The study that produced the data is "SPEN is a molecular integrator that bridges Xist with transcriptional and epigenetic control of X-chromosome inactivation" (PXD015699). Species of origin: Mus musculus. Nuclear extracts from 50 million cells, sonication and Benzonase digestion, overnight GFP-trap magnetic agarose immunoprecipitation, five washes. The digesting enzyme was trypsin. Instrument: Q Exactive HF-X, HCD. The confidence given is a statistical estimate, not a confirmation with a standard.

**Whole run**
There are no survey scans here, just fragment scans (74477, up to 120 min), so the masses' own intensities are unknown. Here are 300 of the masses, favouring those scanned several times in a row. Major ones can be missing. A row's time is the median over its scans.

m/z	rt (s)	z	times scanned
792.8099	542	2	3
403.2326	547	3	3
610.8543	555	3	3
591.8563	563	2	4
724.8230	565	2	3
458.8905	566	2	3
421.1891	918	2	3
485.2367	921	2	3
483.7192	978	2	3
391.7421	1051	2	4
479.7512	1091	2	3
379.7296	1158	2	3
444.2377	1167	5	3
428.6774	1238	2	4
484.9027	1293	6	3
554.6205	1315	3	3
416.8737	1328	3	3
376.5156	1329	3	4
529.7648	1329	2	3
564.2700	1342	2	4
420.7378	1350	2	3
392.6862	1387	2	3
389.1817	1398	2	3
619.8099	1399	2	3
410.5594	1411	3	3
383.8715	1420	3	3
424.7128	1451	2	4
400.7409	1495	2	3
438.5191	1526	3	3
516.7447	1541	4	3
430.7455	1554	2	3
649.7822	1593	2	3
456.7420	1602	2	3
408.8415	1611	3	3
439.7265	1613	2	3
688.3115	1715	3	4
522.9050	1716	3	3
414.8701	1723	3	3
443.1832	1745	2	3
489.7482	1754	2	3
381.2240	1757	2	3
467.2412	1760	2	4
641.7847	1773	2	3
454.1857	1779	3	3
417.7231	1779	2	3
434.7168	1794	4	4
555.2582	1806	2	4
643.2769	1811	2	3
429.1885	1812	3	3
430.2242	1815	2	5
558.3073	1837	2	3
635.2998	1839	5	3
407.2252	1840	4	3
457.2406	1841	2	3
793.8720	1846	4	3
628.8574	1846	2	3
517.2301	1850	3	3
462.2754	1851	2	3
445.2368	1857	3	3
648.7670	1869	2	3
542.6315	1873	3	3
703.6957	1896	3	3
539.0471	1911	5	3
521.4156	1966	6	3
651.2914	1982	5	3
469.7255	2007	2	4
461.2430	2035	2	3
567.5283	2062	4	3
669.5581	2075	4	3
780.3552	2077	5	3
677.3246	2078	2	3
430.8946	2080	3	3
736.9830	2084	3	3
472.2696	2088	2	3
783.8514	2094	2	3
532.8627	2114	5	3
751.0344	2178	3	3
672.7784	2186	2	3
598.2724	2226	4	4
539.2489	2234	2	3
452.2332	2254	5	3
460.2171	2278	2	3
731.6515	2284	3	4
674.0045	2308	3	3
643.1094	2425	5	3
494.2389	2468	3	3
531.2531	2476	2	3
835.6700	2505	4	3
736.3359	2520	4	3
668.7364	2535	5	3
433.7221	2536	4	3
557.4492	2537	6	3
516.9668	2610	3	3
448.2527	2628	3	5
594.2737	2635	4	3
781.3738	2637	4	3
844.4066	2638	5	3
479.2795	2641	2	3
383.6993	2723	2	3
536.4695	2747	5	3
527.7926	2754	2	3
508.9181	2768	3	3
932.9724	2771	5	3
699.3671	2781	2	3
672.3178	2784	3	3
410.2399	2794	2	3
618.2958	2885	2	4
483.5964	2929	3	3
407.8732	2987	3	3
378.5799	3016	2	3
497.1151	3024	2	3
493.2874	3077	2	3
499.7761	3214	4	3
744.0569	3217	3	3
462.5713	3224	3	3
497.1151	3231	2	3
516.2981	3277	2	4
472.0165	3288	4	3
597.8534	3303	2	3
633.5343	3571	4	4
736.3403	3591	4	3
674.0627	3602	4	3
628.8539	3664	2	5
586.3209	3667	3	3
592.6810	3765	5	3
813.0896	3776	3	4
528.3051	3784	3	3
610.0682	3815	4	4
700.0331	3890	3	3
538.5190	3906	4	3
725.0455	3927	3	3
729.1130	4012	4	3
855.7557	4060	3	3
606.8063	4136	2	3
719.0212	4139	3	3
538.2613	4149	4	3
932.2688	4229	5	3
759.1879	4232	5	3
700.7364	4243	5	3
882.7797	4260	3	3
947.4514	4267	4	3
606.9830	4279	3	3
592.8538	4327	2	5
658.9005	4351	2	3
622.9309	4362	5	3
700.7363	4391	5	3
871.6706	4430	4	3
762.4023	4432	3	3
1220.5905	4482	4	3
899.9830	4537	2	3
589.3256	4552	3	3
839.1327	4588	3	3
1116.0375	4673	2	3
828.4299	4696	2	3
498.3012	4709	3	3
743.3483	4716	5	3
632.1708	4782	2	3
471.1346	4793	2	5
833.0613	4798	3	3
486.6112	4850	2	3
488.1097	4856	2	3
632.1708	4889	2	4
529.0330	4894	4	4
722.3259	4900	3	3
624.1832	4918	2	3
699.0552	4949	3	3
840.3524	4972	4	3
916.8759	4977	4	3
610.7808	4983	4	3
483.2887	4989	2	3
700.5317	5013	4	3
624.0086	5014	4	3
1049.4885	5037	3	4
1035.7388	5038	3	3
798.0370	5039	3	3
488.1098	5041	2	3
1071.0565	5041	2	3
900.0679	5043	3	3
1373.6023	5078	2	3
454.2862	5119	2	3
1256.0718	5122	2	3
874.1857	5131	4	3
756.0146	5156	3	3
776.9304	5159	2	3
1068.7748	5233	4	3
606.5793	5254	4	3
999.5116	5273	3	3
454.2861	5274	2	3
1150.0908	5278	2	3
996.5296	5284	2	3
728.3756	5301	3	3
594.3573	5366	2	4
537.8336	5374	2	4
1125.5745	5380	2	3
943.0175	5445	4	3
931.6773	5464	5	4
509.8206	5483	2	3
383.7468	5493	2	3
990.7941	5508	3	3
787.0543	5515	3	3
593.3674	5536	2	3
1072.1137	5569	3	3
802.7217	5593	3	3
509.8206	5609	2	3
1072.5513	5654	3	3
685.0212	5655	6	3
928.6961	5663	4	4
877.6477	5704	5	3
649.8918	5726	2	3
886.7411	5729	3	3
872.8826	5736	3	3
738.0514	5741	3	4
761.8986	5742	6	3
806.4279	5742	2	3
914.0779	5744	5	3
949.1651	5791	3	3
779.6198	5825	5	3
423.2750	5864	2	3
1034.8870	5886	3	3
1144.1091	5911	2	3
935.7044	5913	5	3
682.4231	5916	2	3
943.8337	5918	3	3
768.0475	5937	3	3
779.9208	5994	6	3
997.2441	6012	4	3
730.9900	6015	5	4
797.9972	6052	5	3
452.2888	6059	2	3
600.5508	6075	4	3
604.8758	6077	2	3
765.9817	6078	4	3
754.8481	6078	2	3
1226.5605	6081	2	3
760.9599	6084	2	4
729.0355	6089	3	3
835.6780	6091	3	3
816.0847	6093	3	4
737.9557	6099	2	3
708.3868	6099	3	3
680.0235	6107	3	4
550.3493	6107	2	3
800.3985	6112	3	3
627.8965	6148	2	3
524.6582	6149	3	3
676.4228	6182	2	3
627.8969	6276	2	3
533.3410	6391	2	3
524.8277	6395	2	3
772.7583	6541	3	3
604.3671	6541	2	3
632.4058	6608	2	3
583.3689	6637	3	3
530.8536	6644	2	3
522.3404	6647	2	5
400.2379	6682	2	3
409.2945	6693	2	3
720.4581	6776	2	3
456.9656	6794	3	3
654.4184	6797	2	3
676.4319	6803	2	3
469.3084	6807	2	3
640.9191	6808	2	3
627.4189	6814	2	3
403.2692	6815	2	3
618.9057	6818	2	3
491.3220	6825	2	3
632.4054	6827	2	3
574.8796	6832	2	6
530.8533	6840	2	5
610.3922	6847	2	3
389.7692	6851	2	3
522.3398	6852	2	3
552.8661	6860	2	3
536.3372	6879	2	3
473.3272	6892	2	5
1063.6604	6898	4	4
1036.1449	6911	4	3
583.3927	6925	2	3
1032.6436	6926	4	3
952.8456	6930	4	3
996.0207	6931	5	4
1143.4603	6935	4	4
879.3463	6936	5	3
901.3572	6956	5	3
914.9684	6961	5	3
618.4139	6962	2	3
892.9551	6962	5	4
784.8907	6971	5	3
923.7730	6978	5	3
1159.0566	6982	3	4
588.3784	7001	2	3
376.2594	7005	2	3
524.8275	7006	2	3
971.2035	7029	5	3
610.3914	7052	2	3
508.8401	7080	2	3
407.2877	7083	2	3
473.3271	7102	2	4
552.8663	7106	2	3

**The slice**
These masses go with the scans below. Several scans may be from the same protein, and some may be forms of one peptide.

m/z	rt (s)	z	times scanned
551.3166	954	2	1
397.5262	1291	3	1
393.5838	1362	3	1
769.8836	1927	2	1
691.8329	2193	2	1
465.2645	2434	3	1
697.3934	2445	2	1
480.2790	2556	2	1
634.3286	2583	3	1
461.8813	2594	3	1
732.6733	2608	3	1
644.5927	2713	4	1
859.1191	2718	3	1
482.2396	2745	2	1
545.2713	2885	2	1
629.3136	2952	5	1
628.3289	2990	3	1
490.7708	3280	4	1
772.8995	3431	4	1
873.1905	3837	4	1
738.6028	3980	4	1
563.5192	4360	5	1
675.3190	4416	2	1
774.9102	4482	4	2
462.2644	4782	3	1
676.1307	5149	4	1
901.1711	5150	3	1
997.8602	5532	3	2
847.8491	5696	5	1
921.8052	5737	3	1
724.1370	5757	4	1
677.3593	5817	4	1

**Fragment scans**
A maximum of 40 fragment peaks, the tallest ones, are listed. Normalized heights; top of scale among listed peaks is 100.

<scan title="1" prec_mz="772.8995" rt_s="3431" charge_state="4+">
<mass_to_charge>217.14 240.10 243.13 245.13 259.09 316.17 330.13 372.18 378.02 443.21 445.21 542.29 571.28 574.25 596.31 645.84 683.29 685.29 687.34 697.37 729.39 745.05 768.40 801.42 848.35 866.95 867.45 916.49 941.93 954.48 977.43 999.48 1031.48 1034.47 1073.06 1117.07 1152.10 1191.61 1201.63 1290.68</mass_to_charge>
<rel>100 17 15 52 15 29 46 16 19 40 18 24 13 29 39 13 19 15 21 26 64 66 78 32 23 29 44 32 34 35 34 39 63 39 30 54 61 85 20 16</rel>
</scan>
Proposed sequence: MIAEELVASGGAQVQDAKVPVEHPQAAGASK
Confidence in the match: probable
Assigned peaks:
- 217.14: a2
- 1191.61: y12
- 768.40: y24^3
- 729.39: y8
- 1152.10: y24^2
- 245.13: b2
- 330.13: internal AEE
- 867.45: y17^2 13C
- 443.21: internal IAEE
- 596.31: y12^2
- 801.42: y25^3
- 916.49: y18^2
- 1073.06: y22^2
- 574.25: b5
- 316.17: b3
- 866.95: y17^2
- 687.34: b6
- 1201.63: y25^2
- 445.21: b4
- 372.18: internal EEL
- 1290.68: y13
- 259.09: internal EE
- 243.13: internal EL
- 645.84: y13^2

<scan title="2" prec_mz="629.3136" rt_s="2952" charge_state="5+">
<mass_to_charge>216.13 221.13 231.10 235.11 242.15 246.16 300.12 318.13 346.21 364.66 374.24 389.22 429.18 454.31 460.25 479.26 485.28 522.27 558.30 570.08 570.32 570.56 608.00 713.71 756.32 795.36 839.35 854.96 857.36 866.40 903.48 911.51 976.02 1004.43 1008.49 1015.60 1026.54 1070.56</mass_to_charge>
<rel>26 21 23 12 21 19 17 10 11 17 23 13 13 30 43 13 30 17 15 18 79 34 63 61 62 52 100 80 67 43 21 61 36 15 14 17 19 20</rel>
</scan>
Proposed sequence: SESHSDLTFSTELTNDERKQIHQIAQK
Confidence in the match: probable
Assigned peaks:
- 839.35: b8-H2O
- 854.96: y14^2
- 570.32: y5-NH3
- 857.36: b8
- 608.00: y15^3
- 756.32: b7
- 713.71: y18^3
- 911.51: y15^2
- 976.02: y16^2
- 231.10: internal TE
- 242.15: internal QI
- 1026.54: y17^2
- 1004.43: b9
- 429.18: b8^2
- 235.11: internal FS
- 346.21: y3

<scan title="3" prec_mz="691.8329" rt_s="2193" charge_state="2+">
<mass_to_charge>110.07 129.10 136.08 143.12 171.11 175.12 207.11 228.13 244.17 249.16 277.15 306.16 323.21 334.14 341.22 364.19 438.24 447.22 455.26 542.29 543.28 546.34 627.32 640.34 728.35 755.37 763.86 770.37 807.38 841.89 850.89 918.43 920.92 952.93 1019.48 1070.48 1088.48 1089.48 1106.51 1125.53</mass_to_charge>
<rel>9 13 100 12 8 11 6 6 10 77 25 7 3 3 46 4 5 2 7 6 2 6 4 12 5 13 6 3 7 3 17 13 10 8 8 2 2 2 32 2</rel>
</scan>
Proposed sequence: YLSTYDGQNPPK
Confidence in the match: secure
Assigned peaks:
- 136.08: Imm-Y
- 249.16: a2
- 341.22: y3
- 1106.51: y10
- 277.15: b2
- 129.10: y1-H2O
- 918.43: y8
- 755.37: y7
- 640.34: y6
- 244.17: y2
- 1019.48: y9
- 455.26: y4
- 438.24: y4-NH3
- 364.19: b3
- 323.21: y3-H2O
- 447.22: b4-H2O
- 1089.48: y10-NH3

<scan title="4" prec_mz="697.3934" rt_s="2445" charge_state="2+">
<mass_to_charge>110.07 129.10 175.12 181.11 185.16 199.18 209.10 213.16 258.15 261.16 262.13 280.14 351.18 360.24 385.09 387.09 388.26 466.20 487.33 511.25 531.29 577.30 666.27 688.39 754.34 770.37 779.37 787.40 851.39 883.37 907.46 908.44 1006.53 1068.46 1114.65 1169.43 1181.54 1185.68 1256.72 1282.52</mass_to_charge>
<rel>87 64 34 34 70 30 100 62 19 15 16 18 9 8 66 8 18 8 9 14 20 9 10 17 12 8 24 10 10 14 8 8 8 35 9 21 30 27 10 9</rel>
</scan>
Proposed sequence: HAAADEALKVLQK
Confidence in the match: secure
Assigned peaks:
- 209.10: b2
- 110.07: Imm-H
- 185.16: internal VL-CO
- 129.10: y1-H2O
- 213.16: internal VL
- 181.11: a2
- 1185.68: y11
- 779.37: b8
- 258.15: y2-NH3
- 280.14: b3
- 388.26: y3
- 688.39: precursor-H2O^2
- 262.13: b3-H2O
- 1256.72: y12
- 351.18: b4
- 487.33: y4
- 1114.65: y10
- 907.46: b9
- 1006.53: b10
- 466.20: b5

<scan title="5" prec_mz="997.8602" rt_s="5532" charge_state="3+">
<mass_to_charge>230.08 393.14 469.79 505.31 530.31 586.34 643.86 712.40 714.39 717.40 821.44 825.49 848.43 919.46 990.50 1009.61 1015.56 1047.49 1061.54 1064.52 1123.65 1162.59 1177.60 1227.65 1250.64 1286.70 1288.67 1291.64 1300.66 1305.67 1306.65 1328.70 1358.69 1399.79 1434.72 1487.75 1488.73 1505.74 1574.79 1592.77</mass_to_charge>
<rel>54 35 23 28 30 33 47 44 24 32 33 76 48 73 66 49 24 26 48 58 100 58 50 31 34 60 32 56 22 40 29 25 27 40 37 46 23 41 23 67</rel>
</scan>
Proposed sequence: ERVVLDILANYLSAEQLQDYQHFVK
Confidence in the match: secure
Assigned peaks:
- 1123.65: b10
- 825.49: b7
- 1592.77: y13
- 1286.70: b11
- 1064.52: y8
- 1291.64: b22-NH3^2
- 1177.60: y9
- 1009.61: b9
- 643.86: b11^2
- 1487.75: y12-H2O
- 712.40: b6
- 1505.74: y12
- 1305.67: y10
- 1399.79: b12
- 1434.72: y11
- 821.44: y6
- 530.31: y4
- 505.31: b9^2
- 1047.49: y8-NH3
- 469.79: b8^2
- 1488.73: y12-NH3
- 1574.79: y13-H2O

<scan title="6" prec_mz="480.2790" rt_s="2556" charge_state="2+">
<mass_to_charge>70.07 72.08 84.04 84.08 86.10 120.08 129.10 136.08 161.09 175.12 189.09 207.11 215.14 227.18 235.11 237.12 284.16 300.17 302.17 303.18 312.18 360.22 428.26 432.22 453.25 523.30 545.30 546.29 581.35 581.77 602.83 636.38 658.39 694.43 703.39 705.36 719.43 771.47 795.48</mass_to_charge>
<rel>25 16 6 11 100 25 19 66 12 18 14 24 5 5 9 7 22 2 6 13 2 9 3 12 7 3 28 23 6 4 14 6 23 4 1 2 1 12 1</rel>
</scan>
Proposed sequence: STLLIEQR
Confidence in the match: secure
Assigned peaks:
- 86.10: Imm-L/I
- 545.30: y4
- 658.39: y5
- 284.16: b3-H2O
- 175.12: y1
- 189.09: b2
- 303.18: y2
- 432.22: y3
- 161.09: a2
- 771.47: y6
- 84.04: Imm-E-H2O
- 302.17: b3
- 227.18: internal LL
- 215.14: internal TL

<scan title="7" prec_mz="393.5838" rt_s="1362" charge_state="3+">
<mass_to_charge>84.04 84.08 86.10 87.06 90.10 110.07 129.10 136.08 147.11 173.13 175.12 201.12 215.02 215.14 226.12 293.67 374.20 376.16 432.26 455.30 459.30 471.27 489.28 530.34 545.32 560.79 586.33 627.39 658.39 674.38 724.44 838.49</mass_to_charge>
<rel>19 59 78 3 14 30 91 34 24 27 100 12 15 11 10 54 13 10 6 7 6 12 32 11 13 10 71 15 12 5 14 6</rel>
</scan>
Proposed sequence: VLKNPPAGVRK
Confidence in the match: secure
Assigned peaks:
- 129.10: y1-H2O
- 86.10: Imm-L/I
- 84.08: Imm-K-NH3
- 147.11: y1
- 627.39: y6
- 724.44: y7
- 530.34: y5
- 455.30: b4
- 838.49: y8
- 459.30: y4
- 87.06: Imm-N

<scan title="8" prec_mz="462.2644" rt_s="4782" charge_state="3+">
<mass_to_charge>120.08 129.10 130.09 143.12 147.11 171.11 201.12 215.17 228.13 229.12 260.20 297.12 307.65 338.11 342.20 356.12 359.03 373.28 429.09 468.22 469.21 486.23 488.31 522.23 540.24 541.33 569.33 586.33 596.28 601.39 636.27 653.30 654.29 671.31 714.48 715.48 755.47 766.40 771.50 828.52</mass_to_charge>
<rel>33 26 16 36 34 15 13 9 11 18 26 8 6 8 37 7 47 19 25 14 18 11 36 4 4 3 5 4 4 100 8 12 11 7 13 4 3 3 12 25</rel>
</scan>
Proposed sequence: LGNGSGAGGILDLLK
Confidence in the match: secure
Assigned peaks:
- 601.39: y5
- 342.20: internal ILD
- 488.31: y4
- 143.12: a2
- 147.11: y1
- 260.20: y2
- 129.10: y1-H2O
- 828.52: y8
- 373.28: y3
- 469.21: b6-NH3
- 229.12: internal LD
- 130.09: y1-NH3
- 171.11: b2
- 468.22: b6-H2O
- 201.12: internal LD-CO
- 714.48: y6
- 771.50: y7
- 653.30: b9-H2O
- 486.23: b6
- 654.29: b9-NH3
- 228.13: internal GGI
- 671.31: b9
- 596.28: b8-H2O
- 540.24: b7-NH3

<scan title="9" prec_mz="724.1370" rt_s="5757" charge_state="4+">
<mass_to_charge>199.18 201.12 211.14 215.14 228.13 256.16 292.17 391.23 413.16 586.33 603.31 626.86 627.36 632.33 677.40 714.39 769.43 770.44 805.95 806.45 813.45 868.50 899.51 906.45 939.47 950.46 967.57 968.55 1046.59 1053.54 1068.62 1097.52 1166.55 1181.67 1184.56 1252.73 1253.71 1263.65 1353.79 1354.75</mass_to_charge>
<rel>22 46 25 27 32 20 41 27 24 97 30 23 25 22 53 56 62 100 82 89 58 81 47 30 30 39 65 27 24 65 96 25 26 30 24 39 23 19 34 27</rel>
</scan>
Proposed sequence: YKVPGEEFFSVAWTALTVVTQAGHKK
Confidence in the match: secure
Assigned peaks:
- 770.44: y14^2
- 1068.62: y10
- 806.45: y15^2 13C
- 805.95: y15^2
- 868.50: y8
- 967.57: y9
- 769.43: y7
- 677.40: y13^2
- 201.12: internal TV
- 292.17: b2
- 950.46: b8
- 1252.73: y12
- 1353.79: y13
- 391.23: b3
- 215.14: internal LT
- 1166.55: b10-H2O
- 1097.52: b9
- 627.36: y12^2 13C
- 1184.56: b10
- 413.16: internal PGEE
- 626.86: y12^2

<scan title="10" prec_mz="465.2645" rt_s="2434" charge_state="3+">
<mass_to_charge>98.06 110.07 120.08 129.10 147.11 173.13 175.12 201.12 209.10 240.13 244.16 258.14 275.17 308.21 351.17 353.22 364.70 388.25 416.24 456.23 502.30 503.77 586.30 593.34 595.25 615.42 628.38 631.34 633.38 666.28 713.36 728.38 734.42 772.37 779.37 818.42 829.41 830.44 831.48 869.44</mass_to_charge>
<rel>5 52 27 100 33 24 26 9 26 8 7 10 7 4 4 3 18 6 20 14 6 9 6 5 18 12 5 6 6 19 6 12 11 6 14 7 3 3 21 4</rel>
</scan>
Same neutral mass as scan 4, in a different charge state and at about the same time. Recurring here: that scan's b2, b4, b8 and y3.
Proposed sequence: HAAADEALKVLQK
Confidence in the match: secure
Assigned peaks:
- 129.10: y1-H2O
- 110.07: Imm-H
- 147.11: y1
- 209.10: b2
- 666.28: b7
- 595.25: b6
- 779.37: b8
- 615.42: y5
- 258.14: y2-NH3
- 503.77: b10^2
- 275.17: y2
- 244.16: y4^2
- 388.25: y3
- 593.34: y11^2
- 351.17: b4
- 308.21: y5^2

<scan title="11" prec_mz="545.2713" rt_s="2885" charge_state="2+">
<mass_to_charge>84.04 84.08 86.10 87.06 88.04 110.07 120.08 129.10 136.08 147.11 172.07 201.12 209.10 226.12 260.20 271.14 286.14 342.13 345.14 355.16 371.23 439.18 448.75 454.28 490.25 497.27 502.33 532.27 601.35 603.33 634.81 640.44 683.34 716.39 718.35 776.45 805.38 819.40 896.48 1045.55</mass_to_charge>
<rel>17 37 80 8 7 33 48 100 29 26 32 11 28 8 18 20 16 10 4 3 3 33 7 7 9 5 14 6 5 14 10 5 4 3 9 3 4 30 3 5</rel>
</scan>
Proposed sequence: NGVTDLSMPR
Confidence in the match: secure
Assigned peaks:
- 86.10: Imm-L/I
- 172.07: b2
- 819.40: y7
- 271.14: b3
- 603.33: y5
- 490.25: y4
- 718.35: y6
- 87.06: a1
- 88.04: Imm-D
- 355.16: b4-NH3

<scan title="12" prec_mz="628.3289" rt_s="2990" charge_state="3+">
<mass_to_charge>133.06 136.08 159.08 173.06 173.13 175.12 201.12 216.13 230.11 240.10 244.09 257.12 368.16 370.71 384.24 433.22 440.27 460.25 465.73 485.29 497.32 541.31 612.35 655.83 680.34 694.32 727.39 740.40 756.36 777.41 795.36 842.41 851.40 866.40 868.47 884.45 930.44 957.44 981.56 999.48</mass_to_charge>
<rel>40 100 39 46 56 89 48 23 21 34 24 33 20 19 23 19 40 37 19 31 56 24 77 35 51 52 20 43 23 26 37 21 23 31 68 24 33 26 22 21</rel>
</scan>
Proposed sequence: GRVAIDQQLTQQQLNGN
Confidence in the match: probable
Assigned peaks:
- 612.35: b6
- 868.47: b8
- 497.32: b5
- 173.06: y2-NH3
- 740.40: b7
- 133.06: y1
- 384.24: b4
- 981.56: b9
- 370.71: b7^2

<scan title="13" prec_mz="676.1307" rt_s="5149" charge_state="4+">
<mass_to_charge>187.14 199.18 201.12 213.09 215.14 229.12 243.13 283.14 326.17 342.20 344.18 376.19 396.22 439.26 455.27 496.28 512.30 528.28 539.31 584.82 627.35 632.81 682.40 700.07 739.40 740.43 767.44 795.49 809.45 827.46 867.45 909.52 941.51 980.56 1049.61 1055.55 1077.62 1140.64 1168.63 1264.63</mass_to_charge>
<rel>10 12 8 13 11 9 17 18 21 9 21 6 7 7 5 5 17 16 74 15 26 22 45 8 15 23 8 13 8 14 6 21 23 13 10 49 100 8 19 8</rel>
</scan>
Proposed sequence: LRELDLSNNLLETLPANLGLSHLR
Confidence in the match: secure
Assigned peaks:
- 1077.62: y10
- 539.31: y10^2
- 1055.55: b9
- 682.40: y6
- 627.35: b5
- 941.51: b8
- 740.43: b6
- 344.18: internal LET
- 326.17: internal LET-H2O
- 909.52: y8
- 1168.63: b10
- 283.14: internal PAN
- 512.30: y4
- 243.13: internal EL
- 528.28: b9^2
- 584.82: b10^2
- 827.46: b7
- 980.56: y9
- 795.49: y7
- 215.14: internal TL
- 187.14: internal TL-CO
- 342.20: internal LDL
- 229.12: internal LD
- 809.45: b7-H2O
- 201.12: internal LS
- 1140.64: a10
- 767.44: y14^2
- 396.22: internal LPAN
- 455.27: y8^2

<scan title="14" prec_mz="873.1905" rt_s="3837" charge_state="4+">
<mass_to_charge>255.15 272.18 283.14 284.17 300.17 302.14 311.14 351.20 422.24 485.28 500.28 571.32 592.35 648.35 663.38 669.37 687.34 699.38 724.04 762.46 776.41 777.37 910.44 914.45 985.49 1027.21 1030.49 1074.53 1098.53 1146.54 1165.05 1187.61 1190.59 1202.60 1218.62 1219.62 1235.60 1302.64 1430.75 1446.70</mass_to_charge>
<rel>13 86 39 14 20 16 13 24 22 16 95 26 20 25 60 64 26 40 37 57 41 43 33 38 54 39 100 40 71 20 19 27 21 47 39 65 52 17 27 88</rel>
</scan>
Proposed sequence: EERESESGGLRPNKQTFNPGDTNALVAAVAFGK
Confidence in the match: uncertain
Assigned peaks:
- 1030.49: b18^2
- 1098.53: b20-H2O^2
- 663.38: y7
- 762.46: y8
- 1430.75: y15
- 687.34: b18^3
- 351.20: y3
- 422.24: y4
- 592.35: y6
- 1165.05: b21^2

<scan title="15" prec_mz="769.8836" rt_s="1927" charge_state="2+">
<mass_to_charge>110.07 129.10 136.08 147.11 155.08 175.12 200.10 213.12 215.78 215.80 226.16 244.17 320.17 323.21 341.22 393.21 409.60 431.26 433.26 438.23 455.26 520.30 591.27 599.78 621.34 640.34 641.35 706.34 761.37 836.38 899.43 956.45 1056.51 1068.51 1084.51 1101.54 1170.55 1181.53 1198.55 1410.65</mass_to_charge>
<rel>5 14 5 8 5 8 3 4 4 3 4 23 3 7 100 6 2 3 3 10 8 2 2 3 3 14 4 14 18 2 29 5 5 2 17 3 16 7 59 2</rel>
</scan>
Against scan 3, the neutral mass is about 156.10 Da heavier. Shared peaks include scan 3's y2, y3, y4 and y6. Shifted by that mass: that scan's b2 to 433.26 (b3 here), b3 to 520.30 (b4 here).
Proposed sequence: RYLSTYDGQNPPK
Confidence in the match: secure
Assigned peaks:
- 341.22: y3
- 1198.55: b10
- 899.43: b7
- 244.17: y2
- 761.37: precursor-NH3^2
- 1084.51: b9
- 1170.55: a10
- 640.34: y6
- 129.10: y1-H2O
- 438.23: y4-NH3
- 455.26: y4
- 147.11: y1
- 323.21: y3-H2O
- 1181.53: b10-NH3
- 136.08: Imm-Y
- 956.45: b8
- 1056.51: a9
- 226.16: y2-H2O
- 621.34: b5
- 433.26: b3
- 320.17: b2
- 599.78: b10^2
- 591.27: b10-NH3^2
- 520.30: b4

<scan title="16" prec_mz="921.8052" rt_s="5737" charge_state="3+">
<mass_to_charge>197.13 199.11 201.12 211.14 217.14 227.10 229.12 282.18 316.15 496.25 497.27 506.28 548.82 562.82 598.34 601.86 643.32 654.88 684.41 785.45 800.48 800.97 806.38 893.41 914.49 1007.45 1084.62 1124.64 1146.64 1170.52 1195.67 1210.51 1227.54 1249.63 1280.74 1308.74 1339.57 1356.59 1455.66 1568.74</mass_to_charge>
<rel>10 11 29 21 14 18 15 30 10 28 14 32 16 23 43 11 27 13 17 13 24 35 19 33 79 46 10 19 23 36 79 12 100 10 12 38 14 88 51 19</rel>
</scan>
Proposed sequence: VTRDVLTEPLAIVEGYNSYFSFSR
Confidence in the match: secure
Assigned peaks:
- 1227.54: y10
- 1356.59: y11
- 1195.67: b11
- 914.49: b8
- 1455.66: y12
- 1007.45: y8
- 598.34: b11^2
- 1308.74: b12
- 1170.52: y9
- 893.41: y7
- 506.28: b9^2
- 282.18: internal PLA
- 201.12: b2
- 496.25: y4
- 643.32: y5
- 562.82: b10^2
- 211.14: internal PL
- 1124.64: b10
- 806.38: y6
- 1568.74: y13
- 227.10: internal EP
- 684.41: b6
- 229.12: internal VE
- 1339.57: y11-NH3
- 654.88: b12^2
- 785.45: b7
- 1210.51: y10-NH3
- 199.11: internal EP-CO

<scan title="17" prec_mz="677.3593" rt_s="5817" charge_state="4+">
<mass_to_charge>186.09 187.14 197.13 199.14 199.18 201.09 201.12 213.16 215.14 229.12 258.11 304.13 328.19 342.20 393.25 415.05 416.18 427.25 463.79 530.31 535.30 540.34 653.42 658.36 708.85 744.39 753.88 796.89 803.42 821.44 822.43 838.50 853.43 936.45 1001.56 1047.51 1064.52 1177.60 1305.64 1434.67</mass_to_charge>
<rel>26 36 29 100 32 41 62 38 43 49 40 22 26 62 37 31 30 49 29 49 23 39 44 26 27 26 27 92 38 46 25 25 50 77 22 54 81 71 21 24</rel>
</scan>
Relative to scan 5, this peptide measures about 285.15 Da lighter. Recurring here: that scan's y4, y6, y8, y9 and y10. Shifted by that mass: scan 5's b6 to 427.25 (b4 here), b7 to 540.34 (b5 here), b10 to 838.50 (b8 here), b11 to 1001.56 (b9 here).
Proposed sequence: VVLDILANYLSAEQLQDYQHFVK
Confidence in the match: secure
Assigned peaks:
- 199.14: b2
- 796.89: y13^2
- 1064.52: y8
- 936.45: y7
- 1177.60: y9
- 201.12: internal LS
- 342.20: internal LDI
- 1047.51: y8-NH3
- 853.43: y14^2
- 530.31: y4
- 427.25: b4
- 229.12: internal LD
- 821.44: y6
- 653.42: b6
- 201.09: internal AE
- 258.11: internal EQ
- 540.34: b5
- 213.16: internal VL
- 393.25: y3
- 416.18: internal SAEQ
- 197.13: y3^2
- 708.85: y11-H2O^2
- 186.09: internal AN
- 658.36: y5
- 328.19: internal VLD
- 838.50: b8
- 1434.67: y11
- 1001.56: b9
- 1305.64: y10

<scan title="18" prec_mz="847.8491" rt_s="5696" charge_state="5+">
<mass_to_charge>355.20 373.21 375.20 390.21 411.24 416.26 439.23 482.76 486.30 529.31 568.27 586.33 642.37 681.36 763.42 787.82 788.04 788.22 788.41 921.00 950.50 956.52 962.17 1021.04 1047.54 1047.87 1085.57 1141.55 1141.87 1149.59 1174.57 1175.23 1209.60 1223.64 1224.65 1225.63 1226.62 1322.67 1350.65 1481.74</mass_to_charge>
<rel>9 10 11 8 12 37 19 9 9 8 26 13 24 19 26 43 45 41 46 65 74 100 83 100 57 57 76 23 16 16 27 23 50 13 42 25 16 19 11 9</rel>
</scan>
Proposed sequence: LSTHELTSLLEKELEQSQKEASDLLEQNRLLQDQLR
Confidence in the match: probable
Assigned peaks:
- 956.52: y16^2
- 1021.04: y17^2
- 921.00: y15^2
- 1047.54: y26^3
- 1224.65: b11
- 416.26: y3
- 568.27: b5
- 763.42: y12^2
- 642.37: y10^2
- 681.36: b6
- 439.23: b4
- 411.24: a4
- 482.76: b9-H2O^2

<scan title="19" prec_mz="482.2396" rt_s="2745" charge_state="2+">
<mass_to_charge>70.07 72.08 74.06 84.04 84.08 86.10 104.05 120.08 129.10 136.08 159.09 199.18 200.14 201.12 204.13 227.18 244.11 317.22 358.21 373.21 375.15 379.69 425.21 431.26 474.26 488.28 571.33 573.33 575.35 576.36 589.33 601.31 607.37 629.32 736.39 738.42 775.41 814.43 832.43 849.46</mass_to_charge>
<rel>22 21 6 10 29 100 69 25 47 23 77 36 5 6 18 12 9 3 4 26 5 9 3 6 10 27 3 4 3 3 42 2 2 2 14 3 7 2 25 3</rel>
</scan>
Proposed sequence: MGWTGGGLGK
Confidence in the match: secure
Assigned peaks:
- 86.10: Imm-L/I
- 159.09: Imm-W
- 104.05: Imm-M
- 129.10: y1-H2O
- 589.33: y7
- 84.08: Imm-K-NH3
- 488.28: y6
- 832.43: y9
- 204.13: y2
- 244.11: internal GW
- 379.69: y8-NH3^2
- 775.41: y8
- 74.06: Imm-T
- 431.26: y5
- 375.15: b3
- 317.22: y3

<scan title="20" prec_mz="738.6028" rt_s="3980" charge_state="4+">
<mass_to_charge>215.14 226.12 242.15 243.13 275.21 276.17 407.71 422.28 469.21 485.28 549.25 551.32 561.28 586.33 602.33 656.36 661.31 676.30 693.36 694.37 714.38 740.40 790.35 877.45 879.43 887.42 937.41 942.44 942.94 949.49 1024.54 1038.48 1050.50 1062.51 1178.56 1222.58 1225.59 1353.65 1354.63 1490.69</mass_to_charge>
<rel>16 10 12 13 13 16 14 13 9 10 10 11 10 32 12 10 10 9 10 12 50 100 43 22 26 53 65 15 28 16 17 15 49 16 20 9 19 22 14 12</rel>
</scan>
Proposed sequence: NDQRFEFLQPWHQYNAYYEFKK
Confidence in the match: secure
Assigned peaks:
- 937.41: b7
- 887.42: y13^2
- 714.38: y5
- 1050.50: b8
- 790.35: b6
- 942.94: y14-NH3^2
- 1353.65: y10
- 877.45: y6
- 1178.56: b9
- 1225.59: y9
- 276.17: internal FK
- 942.44: y14-H2O^2
- 275.21: y2
- 422.28: y3
- 242.15: internal LQ
- 1490.69: y11
- 551.32: y4
- 226.12: internal QP
- 561.28: internal QRFE
- 661.31: b5
- 549.25: internal QPWH
- 469.21: b7^2

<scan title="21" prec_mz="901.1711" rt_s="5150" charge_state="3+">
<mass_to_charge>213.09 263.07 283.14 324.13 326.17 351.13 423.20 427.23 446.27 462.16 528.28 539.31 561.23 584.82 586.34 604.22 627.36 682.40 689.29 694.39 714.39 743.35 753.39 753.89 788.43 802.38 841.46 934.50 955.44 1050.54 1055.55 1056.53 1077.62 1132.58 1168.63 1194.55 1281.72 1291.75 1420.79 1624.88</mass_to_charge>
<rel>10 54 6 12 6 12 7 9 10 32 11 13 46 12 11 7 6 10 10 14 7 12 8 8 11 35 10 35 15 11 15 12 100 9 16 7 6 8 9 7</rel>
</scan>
The same neutral mass as scan 13, at another charge and at about the same time. Recurring here: scan 13's b9, b9^2, b10, b10^2, y6, y10 and y10^2.
Proposed sequence: LRELDLSNNLLETLPANLGLSHLR
Confidence in the match: probable
Assigned peaks:
- 1077.62: y10
- 1168.63: b10
- 1055.55: b9
- 539.31: y10^2
- 584.82: b10^2
- 528.28: b9^2
- 682.40: y6
- 1420.79: y13
- 1291.75: y12
- 1624.88: b14
- 1281.72: b11
- 283.14: internal PAN

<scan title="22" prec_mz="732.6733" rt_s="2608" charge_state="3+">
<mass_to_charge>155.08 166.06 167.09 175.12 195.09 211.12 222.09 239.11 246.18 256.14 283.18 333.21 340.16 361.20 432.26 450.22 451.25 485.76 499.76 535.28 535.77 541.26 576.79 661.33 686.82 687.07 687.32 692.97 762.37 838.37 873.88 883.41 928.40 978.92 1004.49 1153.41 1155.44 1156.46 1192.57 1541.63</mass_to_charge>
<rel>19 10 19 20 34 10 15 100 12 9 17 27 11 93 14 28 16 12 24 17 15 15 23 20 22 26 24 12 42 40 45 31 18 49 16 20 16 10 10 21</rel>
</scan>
Proposed sequence: SESHSDLTFSTELTNDERK
Confidence in the match: probable
Assigned peaks:
- 873.88: b16-H2O^2
- 762.37: y6
- 661.33: y5
- 1004.49: y8
- 432.26: y3
- 1192.57: y10

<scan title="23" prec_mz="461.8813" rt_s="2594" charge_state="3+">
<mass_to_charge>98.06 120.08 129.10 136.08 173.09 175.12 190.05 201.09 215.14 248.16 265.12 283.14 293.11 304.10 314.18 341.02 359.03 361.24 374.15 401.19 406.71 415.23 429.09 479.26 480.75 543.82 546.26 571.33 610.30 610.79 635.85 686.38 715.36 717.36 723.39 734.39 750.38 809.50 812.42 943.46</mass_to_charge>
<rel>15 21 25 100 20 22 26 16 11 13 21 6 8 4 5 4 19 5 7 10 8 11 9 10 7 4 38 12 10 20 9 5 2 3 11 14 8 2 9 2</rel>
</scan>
Proposed sequence: YEMMPNRTWR
Confidence in the match: secure
Assigned peaks:
- 136.08: Imm-Y
- 546.26: y8^2
- 175.12: y1
- 265.12: a2
- 610.79: y9^2
- 415.23: y6^2
- 812.42: y6-NH3
- 406.71: y6-NH3^2
- 293.11: b2
- 480.75: y7^2
- 715.36: y5-NH3
- 943.46: y7-NH3

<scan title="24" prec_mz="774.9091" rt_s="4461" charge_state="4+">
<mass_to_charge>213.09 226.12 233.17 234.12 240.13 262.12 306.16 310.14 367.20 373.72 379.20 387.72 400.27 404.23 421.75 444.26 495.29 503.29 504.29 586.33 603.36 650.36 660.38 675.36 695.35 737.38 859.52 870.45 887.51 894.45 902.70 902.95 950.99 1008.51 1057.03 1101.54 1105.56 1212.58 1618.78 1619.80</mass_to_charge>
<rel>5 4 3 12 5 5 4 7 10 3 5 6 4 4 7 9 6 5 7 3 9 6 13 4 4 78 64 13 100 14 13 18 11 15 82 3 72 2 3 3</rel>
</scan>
Proposed sequence: no peptide assigned

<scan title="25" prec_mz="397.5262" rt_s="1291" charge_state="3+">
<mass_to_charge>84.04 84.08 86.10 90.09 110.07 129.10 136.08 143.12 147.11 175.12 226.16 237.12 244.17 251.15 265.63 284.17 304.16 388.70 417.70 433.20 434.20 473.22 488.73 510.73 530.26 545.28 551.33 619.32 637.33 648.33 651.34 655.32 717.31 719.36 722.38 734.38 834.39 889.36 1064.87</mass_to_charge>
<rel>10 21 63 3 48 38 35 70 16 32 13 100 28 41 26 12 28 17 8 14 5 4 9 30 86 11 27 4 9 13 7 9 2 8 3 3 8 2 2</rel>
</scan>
Proposed sequence: GLGEDASKEER
Confidence in the match: secure
Assigned peaks:
- 143.12: a2
- 86.10: Imm-L/I
- 175.12: y1
- 510.73: y9^2
- 304.16: y2
- 84.08: Imm-K-NH3
- 433.20: y3
- 648.33: y5
- 84.04: Imm-E-H2O
- 834.39: y7
- 417.70: y7^2
- 719.36: y6
- 473.22: y8-H2O^2

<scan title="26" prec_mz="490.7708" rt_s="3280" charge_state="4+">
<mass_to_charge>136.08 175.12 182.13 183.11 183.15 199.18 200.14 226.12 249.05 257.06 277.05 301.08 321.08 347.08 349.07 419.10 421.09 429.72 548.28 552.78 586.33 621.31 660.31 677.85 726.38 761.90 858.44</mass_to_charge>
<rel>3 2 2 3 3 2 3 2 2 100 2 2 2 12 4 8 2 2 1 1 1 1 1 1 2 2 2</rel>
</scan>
Proposed sequence: QVPIAPLHLSLEDRSER
Confidence in the match: probable
Assigned peaks:
- 200.14: a2
- 175.12: y1
- 726.38: y12^2
- 761.90: y13^2
- 677.85: y11^2
- 621.31: y10^2
- 552.78: y9^2

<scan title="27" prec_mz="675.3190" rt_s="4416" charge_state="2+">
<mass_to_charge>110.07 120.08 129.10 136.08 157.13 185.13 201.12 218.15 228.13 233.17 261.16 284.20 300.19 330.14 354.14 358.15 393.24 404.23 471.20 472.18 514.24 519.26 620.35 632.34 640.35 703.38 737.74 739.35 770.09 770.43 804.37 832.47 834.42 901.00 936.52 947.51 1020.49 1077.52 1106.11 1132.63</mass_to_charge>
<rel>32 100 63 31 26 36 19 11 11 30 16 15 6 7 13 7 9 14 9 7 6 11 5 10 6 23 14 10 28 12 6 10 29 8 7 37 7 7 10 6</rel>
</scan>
Proposed sequence: ASNGWMALDWAK
Confidence in the match: secure
Assigned peaks:
- 129.10: y1-H2O
- 834.42: y7
- 703.38: y6
- 201.12: y2-NH3
- 404.23: y3
- 218.15: y2
- 519.26: y4
- 632.34: y5
- 1020.49: y8
- 1077.52: y9
- 330.14: b4

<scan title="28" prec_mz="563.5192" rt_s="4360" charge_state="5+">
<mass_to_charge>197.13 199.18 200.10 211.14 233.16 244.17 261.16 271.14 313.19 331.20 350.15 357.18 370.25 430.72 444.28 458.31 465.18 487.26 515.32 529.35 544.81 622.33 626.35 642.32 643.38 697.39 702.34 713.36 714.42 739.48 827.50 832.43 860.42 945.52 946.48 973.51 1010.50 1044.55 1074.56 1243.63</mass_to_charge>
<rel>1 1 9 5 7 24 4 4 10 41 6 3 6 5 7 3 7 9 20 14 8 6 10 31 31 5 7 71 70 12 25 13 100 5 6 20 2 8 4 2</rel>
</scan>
Proposed sequence: SSRLEELMKPLKVVDPDHPLAALVR
Confidence in the match: probable
Assigned peaks:
- 331.20: y9^3
- 529.35: y5
- 739.48: y7
- 544.81: y10^2
- 702.34: b6
- 946.48: b8
- 370.25: y7^2
- 1074.56: b9
- 458.31: y4
Likely also present: RQELDAFLAQALSPK/3 at m/z 562.98, with y2 244.17, y4 444.28, y5 515.32, b5 642.32, y6 643.38, b6 713.36, y7 714.42, y8 827.50, b7 860.42, b8 973.51, b9 1044.55

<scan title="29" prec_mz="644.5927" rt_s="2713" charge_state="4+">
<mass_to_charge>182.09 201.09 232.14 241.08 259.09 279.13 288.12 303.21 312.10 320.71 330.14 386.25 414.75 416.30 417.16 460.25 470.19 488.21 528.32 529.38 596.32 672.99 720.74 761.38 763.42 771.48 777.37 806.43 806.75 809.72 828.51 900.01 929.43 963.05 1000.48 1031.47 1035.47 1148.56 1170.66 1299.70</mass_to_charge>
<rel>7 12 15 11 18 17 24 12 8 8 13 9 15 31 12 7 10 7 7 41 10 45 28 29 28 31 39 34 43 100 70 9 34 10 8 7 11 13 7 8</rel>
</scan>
Proposed sequence: SAEEAYKQQIKEDNIGNQLLRK
Confidence in the match: secure
Assigned peaks:
- 828.51: y7
- 529.38: y4
- 806.43: y20^3
- 771.48: y6
- 416.30: y3
- 763.42: y19^3
- 288.12: b3
- 259.09: internal EE
- 414.75: y7^2
- 1148.56: b10
- 201.09: internal AE
- 303.21: y2
- 417.16: b4
- 1035.47: b9
- 241.08: internal EE-H2O
- 470.19: b5-H2O
- 963.05: y16^2
- 386.25: y6^2
- 320.71: y5-NH3^2
- 1299.70: y11
- 488.21: b5
- 528.32: y9^2
- 1170.66: y10

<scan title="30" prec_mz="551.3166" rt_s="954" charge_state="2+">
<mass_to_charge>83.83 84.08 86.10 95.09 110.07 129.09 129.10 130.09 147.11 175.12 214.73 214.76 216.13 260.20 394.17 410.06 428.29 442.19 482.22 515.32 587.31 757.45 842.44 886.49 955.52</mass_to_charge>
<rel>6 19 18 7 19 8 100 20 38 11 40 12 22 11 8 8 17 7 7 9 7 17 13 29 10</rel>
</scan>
Proposed sequence: SKENKSPAIK
Confidence in the match: secure
Assigned peaks:
- 129.10: y1-H2O
- 147.11: y1
- 886.49: y8
- 216.13: b2
- 130.09: y1-NH3
- 84.08: Imm-K-NH3
- 86.10: Imm-L/I
- 757.45: y7
- 428.29: y4
- 842.44: b8
- 260.20: y2
- 955.52: b9
- 515.32: y5
- 587.31: b5
- 442.19: b4-NH3

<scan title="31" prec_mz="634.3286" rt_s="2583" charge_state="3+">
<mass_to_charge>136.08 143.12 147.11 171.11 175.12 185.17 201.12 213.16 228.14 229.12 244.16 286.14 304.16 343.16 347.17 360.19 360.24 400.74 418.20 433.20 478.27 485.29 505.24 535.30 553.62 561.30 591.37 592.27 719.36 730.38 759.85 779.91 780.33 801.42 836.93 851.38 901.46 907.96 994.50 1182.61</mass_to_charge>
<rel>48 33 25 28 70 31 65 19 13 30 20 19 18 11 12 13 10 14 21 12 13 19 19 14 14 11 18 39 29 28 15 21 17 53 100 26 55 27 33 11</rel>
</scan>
Against scan 25, this peptide measures about 710.41 Da heavier. Recurring here: scan 25's y1, y2, y3 and y6.
Proposed sequence: VENVLRGLGEDASKEER
Confidence in the match: secure
Assigned peaks:
- 836.93: y15^2
- 175.12: y1
- 201.12: a2
- 901.46: y16^2
- 143.12: internal GL-CO
- 185.17: internal VL-CO
- 229.12: b2
- 719.36: y6
- 730.38: y13^2
- 171.11: internal GL
- 779.91: y14^2
- 213.16: internal VL
- 304.16: y2
- 228.14: internal GLG
- 360.19: y6^2
- 433.20: y3
- 561.30: y4
- 343.16: b3
- 1182.61: b11

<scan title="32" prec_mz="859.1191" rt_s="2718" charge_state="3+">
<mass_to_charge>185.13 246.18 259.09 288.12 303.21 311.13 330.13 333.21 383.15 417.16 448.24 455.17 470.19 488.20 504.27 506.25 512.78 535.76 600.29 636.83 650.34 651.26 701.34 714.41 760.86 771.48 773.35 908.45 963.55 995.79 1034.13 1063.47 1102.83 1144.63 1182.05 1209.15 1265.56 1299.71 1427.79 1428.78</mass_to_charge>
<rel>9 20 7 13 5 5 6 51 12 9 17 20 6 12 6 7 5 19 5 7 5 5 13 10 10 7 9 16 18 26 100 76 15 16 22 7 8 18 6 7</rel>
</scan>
The same neutral mass as scan 29, in a different charge state and at about the same time. Shared peaks include scan 29's b3, b4, b5, y2, y6 and y11.
Proposed sequence: SAEEAYKQQIKEDNIGNQLLRK
Confidence in the match: probable
Assigned peaks:
- 1299.71: y11
- 1144.63: y19^2
- 288.12: b3
- 488.20: b5
- 714.41: y12^2
- 760.86: b13^2
- 417.16: b4
- 1209.15: y20^2
- 1428.78: y12 13C
- 771.48: y6
- 330.13: internal AEE
- 1427.79: y12
- 470.19: b5-H2O
- 650.34: y11^2
- 651.26: b6
- 303.21: y2

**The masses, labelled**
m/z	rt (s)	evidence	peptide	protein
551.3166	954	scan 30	SKENKSPAIK	Yes1
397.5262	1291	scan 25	GLGEDASKEER	Shroom3
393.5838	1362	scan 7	VLKNPPAGVRK	Ythdc2
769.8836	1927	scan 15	RYLSTYDGQNPPK	Nkrf
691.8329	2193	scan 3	YLSTYDGQNPPK	Nkrf
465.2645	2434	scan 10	HAAADEALKVLQK	Nkrf
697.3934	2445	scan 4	HAAADEALKVLQK	Nkrf
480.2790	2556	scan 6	STLLIEQR	Shroom3
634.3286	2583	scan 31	VENVLRGLGEDASKEER	Shroom3
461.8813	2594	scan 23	YEMMPNRTWR	Nkrf
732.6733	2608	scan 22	SESHSDLTFSTELTNDERK	Nkrf
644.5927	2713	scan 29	SAEEAYKQQIKEDNIGNQLLRK	Nkrf
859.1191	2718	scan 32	SAEEAYKQQIKEDNIGNQLLRK	Nkrf
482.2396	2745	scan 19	MGWTGGGLGK	Nkrf
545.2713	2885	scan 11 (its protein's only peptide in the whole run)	NGVTDLSMPR	Oard1 (rests on one peptide)
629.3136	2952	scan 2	SESHSDLTFSTELTNDERKQIHQIAQK	Nkrf
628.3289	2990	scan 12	GRVAIDQQLTQQQLNGN	Phf6
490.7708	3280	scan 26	QVPIAPLHLSLEDRSER	Mprip
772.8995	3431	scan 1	MIAEELVASGGAQVQDAKVPVEHPQAAGASK	LRWD1
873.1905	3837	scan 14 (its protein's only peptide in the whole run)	EERESESGGLRPNKQTFNPGDTNALVAAVAFGK (uncertain)	Med8, if the peptide is right (rests on one peptide)
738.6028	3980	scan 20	NDQRFEFLQPWHQYNAYYEFKK	Sfswap
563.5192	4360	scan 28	SSRLEELMKPLKVVDPDHPLAALVR	Sfswap
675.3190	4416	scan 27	ASNGWMALDWAK	Ythdc2
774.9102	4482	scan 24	unknown	-
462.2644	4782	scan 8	LGNGSGAGGILDLLK	Phf8
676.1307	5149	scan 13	LRELDLSNNLLETLPANLGLSHLR	LRWD1
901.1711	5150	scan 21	LRELDLSNNLLETLPANLGLSHLR	LRWD1
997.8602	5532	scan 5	ERVVLDILANYLSAEQLQDYQHFVK	Shroom3
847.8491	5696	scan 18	LSTHELTSLLEKELEQSQKEASDLLEQNRLLQDQLR	Mprip
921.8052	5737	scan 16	VTRDVLTEPLAIVEGYNSYFSFSR	Apex2
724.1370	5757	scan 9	YKVPGEEFFSVAWTALTVVTQAGHKK	LRWD1
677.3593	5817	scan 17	VVLDILANYLSAEQLQDYQHFVK	Shroom3

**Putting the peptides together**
- Scans 1, 9, 13 and 21: 3 peptides of Leucine-rich repeat and WD repeat-containing protein 1 (LRWD1, Q8BUI3). These scans cover residues 49-72, 194-224 and 337-362 of its 648 residues.
- Scans 2, 3, 4, 10, 15, 19, 22, 23, 29 and 32: 8 peptides of NF-kappa-B-repressing factor (Nkrf, Q8BY02). These scans cover residues 32-44, 368-377, 399-411, 540-571 and 616-642 of its 690 residues.
- Scans 5, 6, 17, 25 and 31: 5 peptides of Protein Shroom3 (Shroom3, Q9QXN0). These scans cover residues 1848-1864, 1892-1916 and 1919-1926 of its 1986 residues.
- Scans 7 and 27: 2 peptides of 3'-5' RNA helicase YTHDC2 (Ythdc2, B2RR83). These scans cover residues 552-563 and 688-698 of its 1445 residues.
- Scans 18 and 26: 2 peptides of Myosin phosphatase Rho-interacting protein (Mprip, P97434). These scans cover residues 652-704 of its 1024 residues.
- Scans 20 and 28: 2 peptides of Splicing factor, suppressor of white-apricot homolog (Sfswap, Q3USH5). These scans cover residues 307-331 and 481-502 of its 945 residues.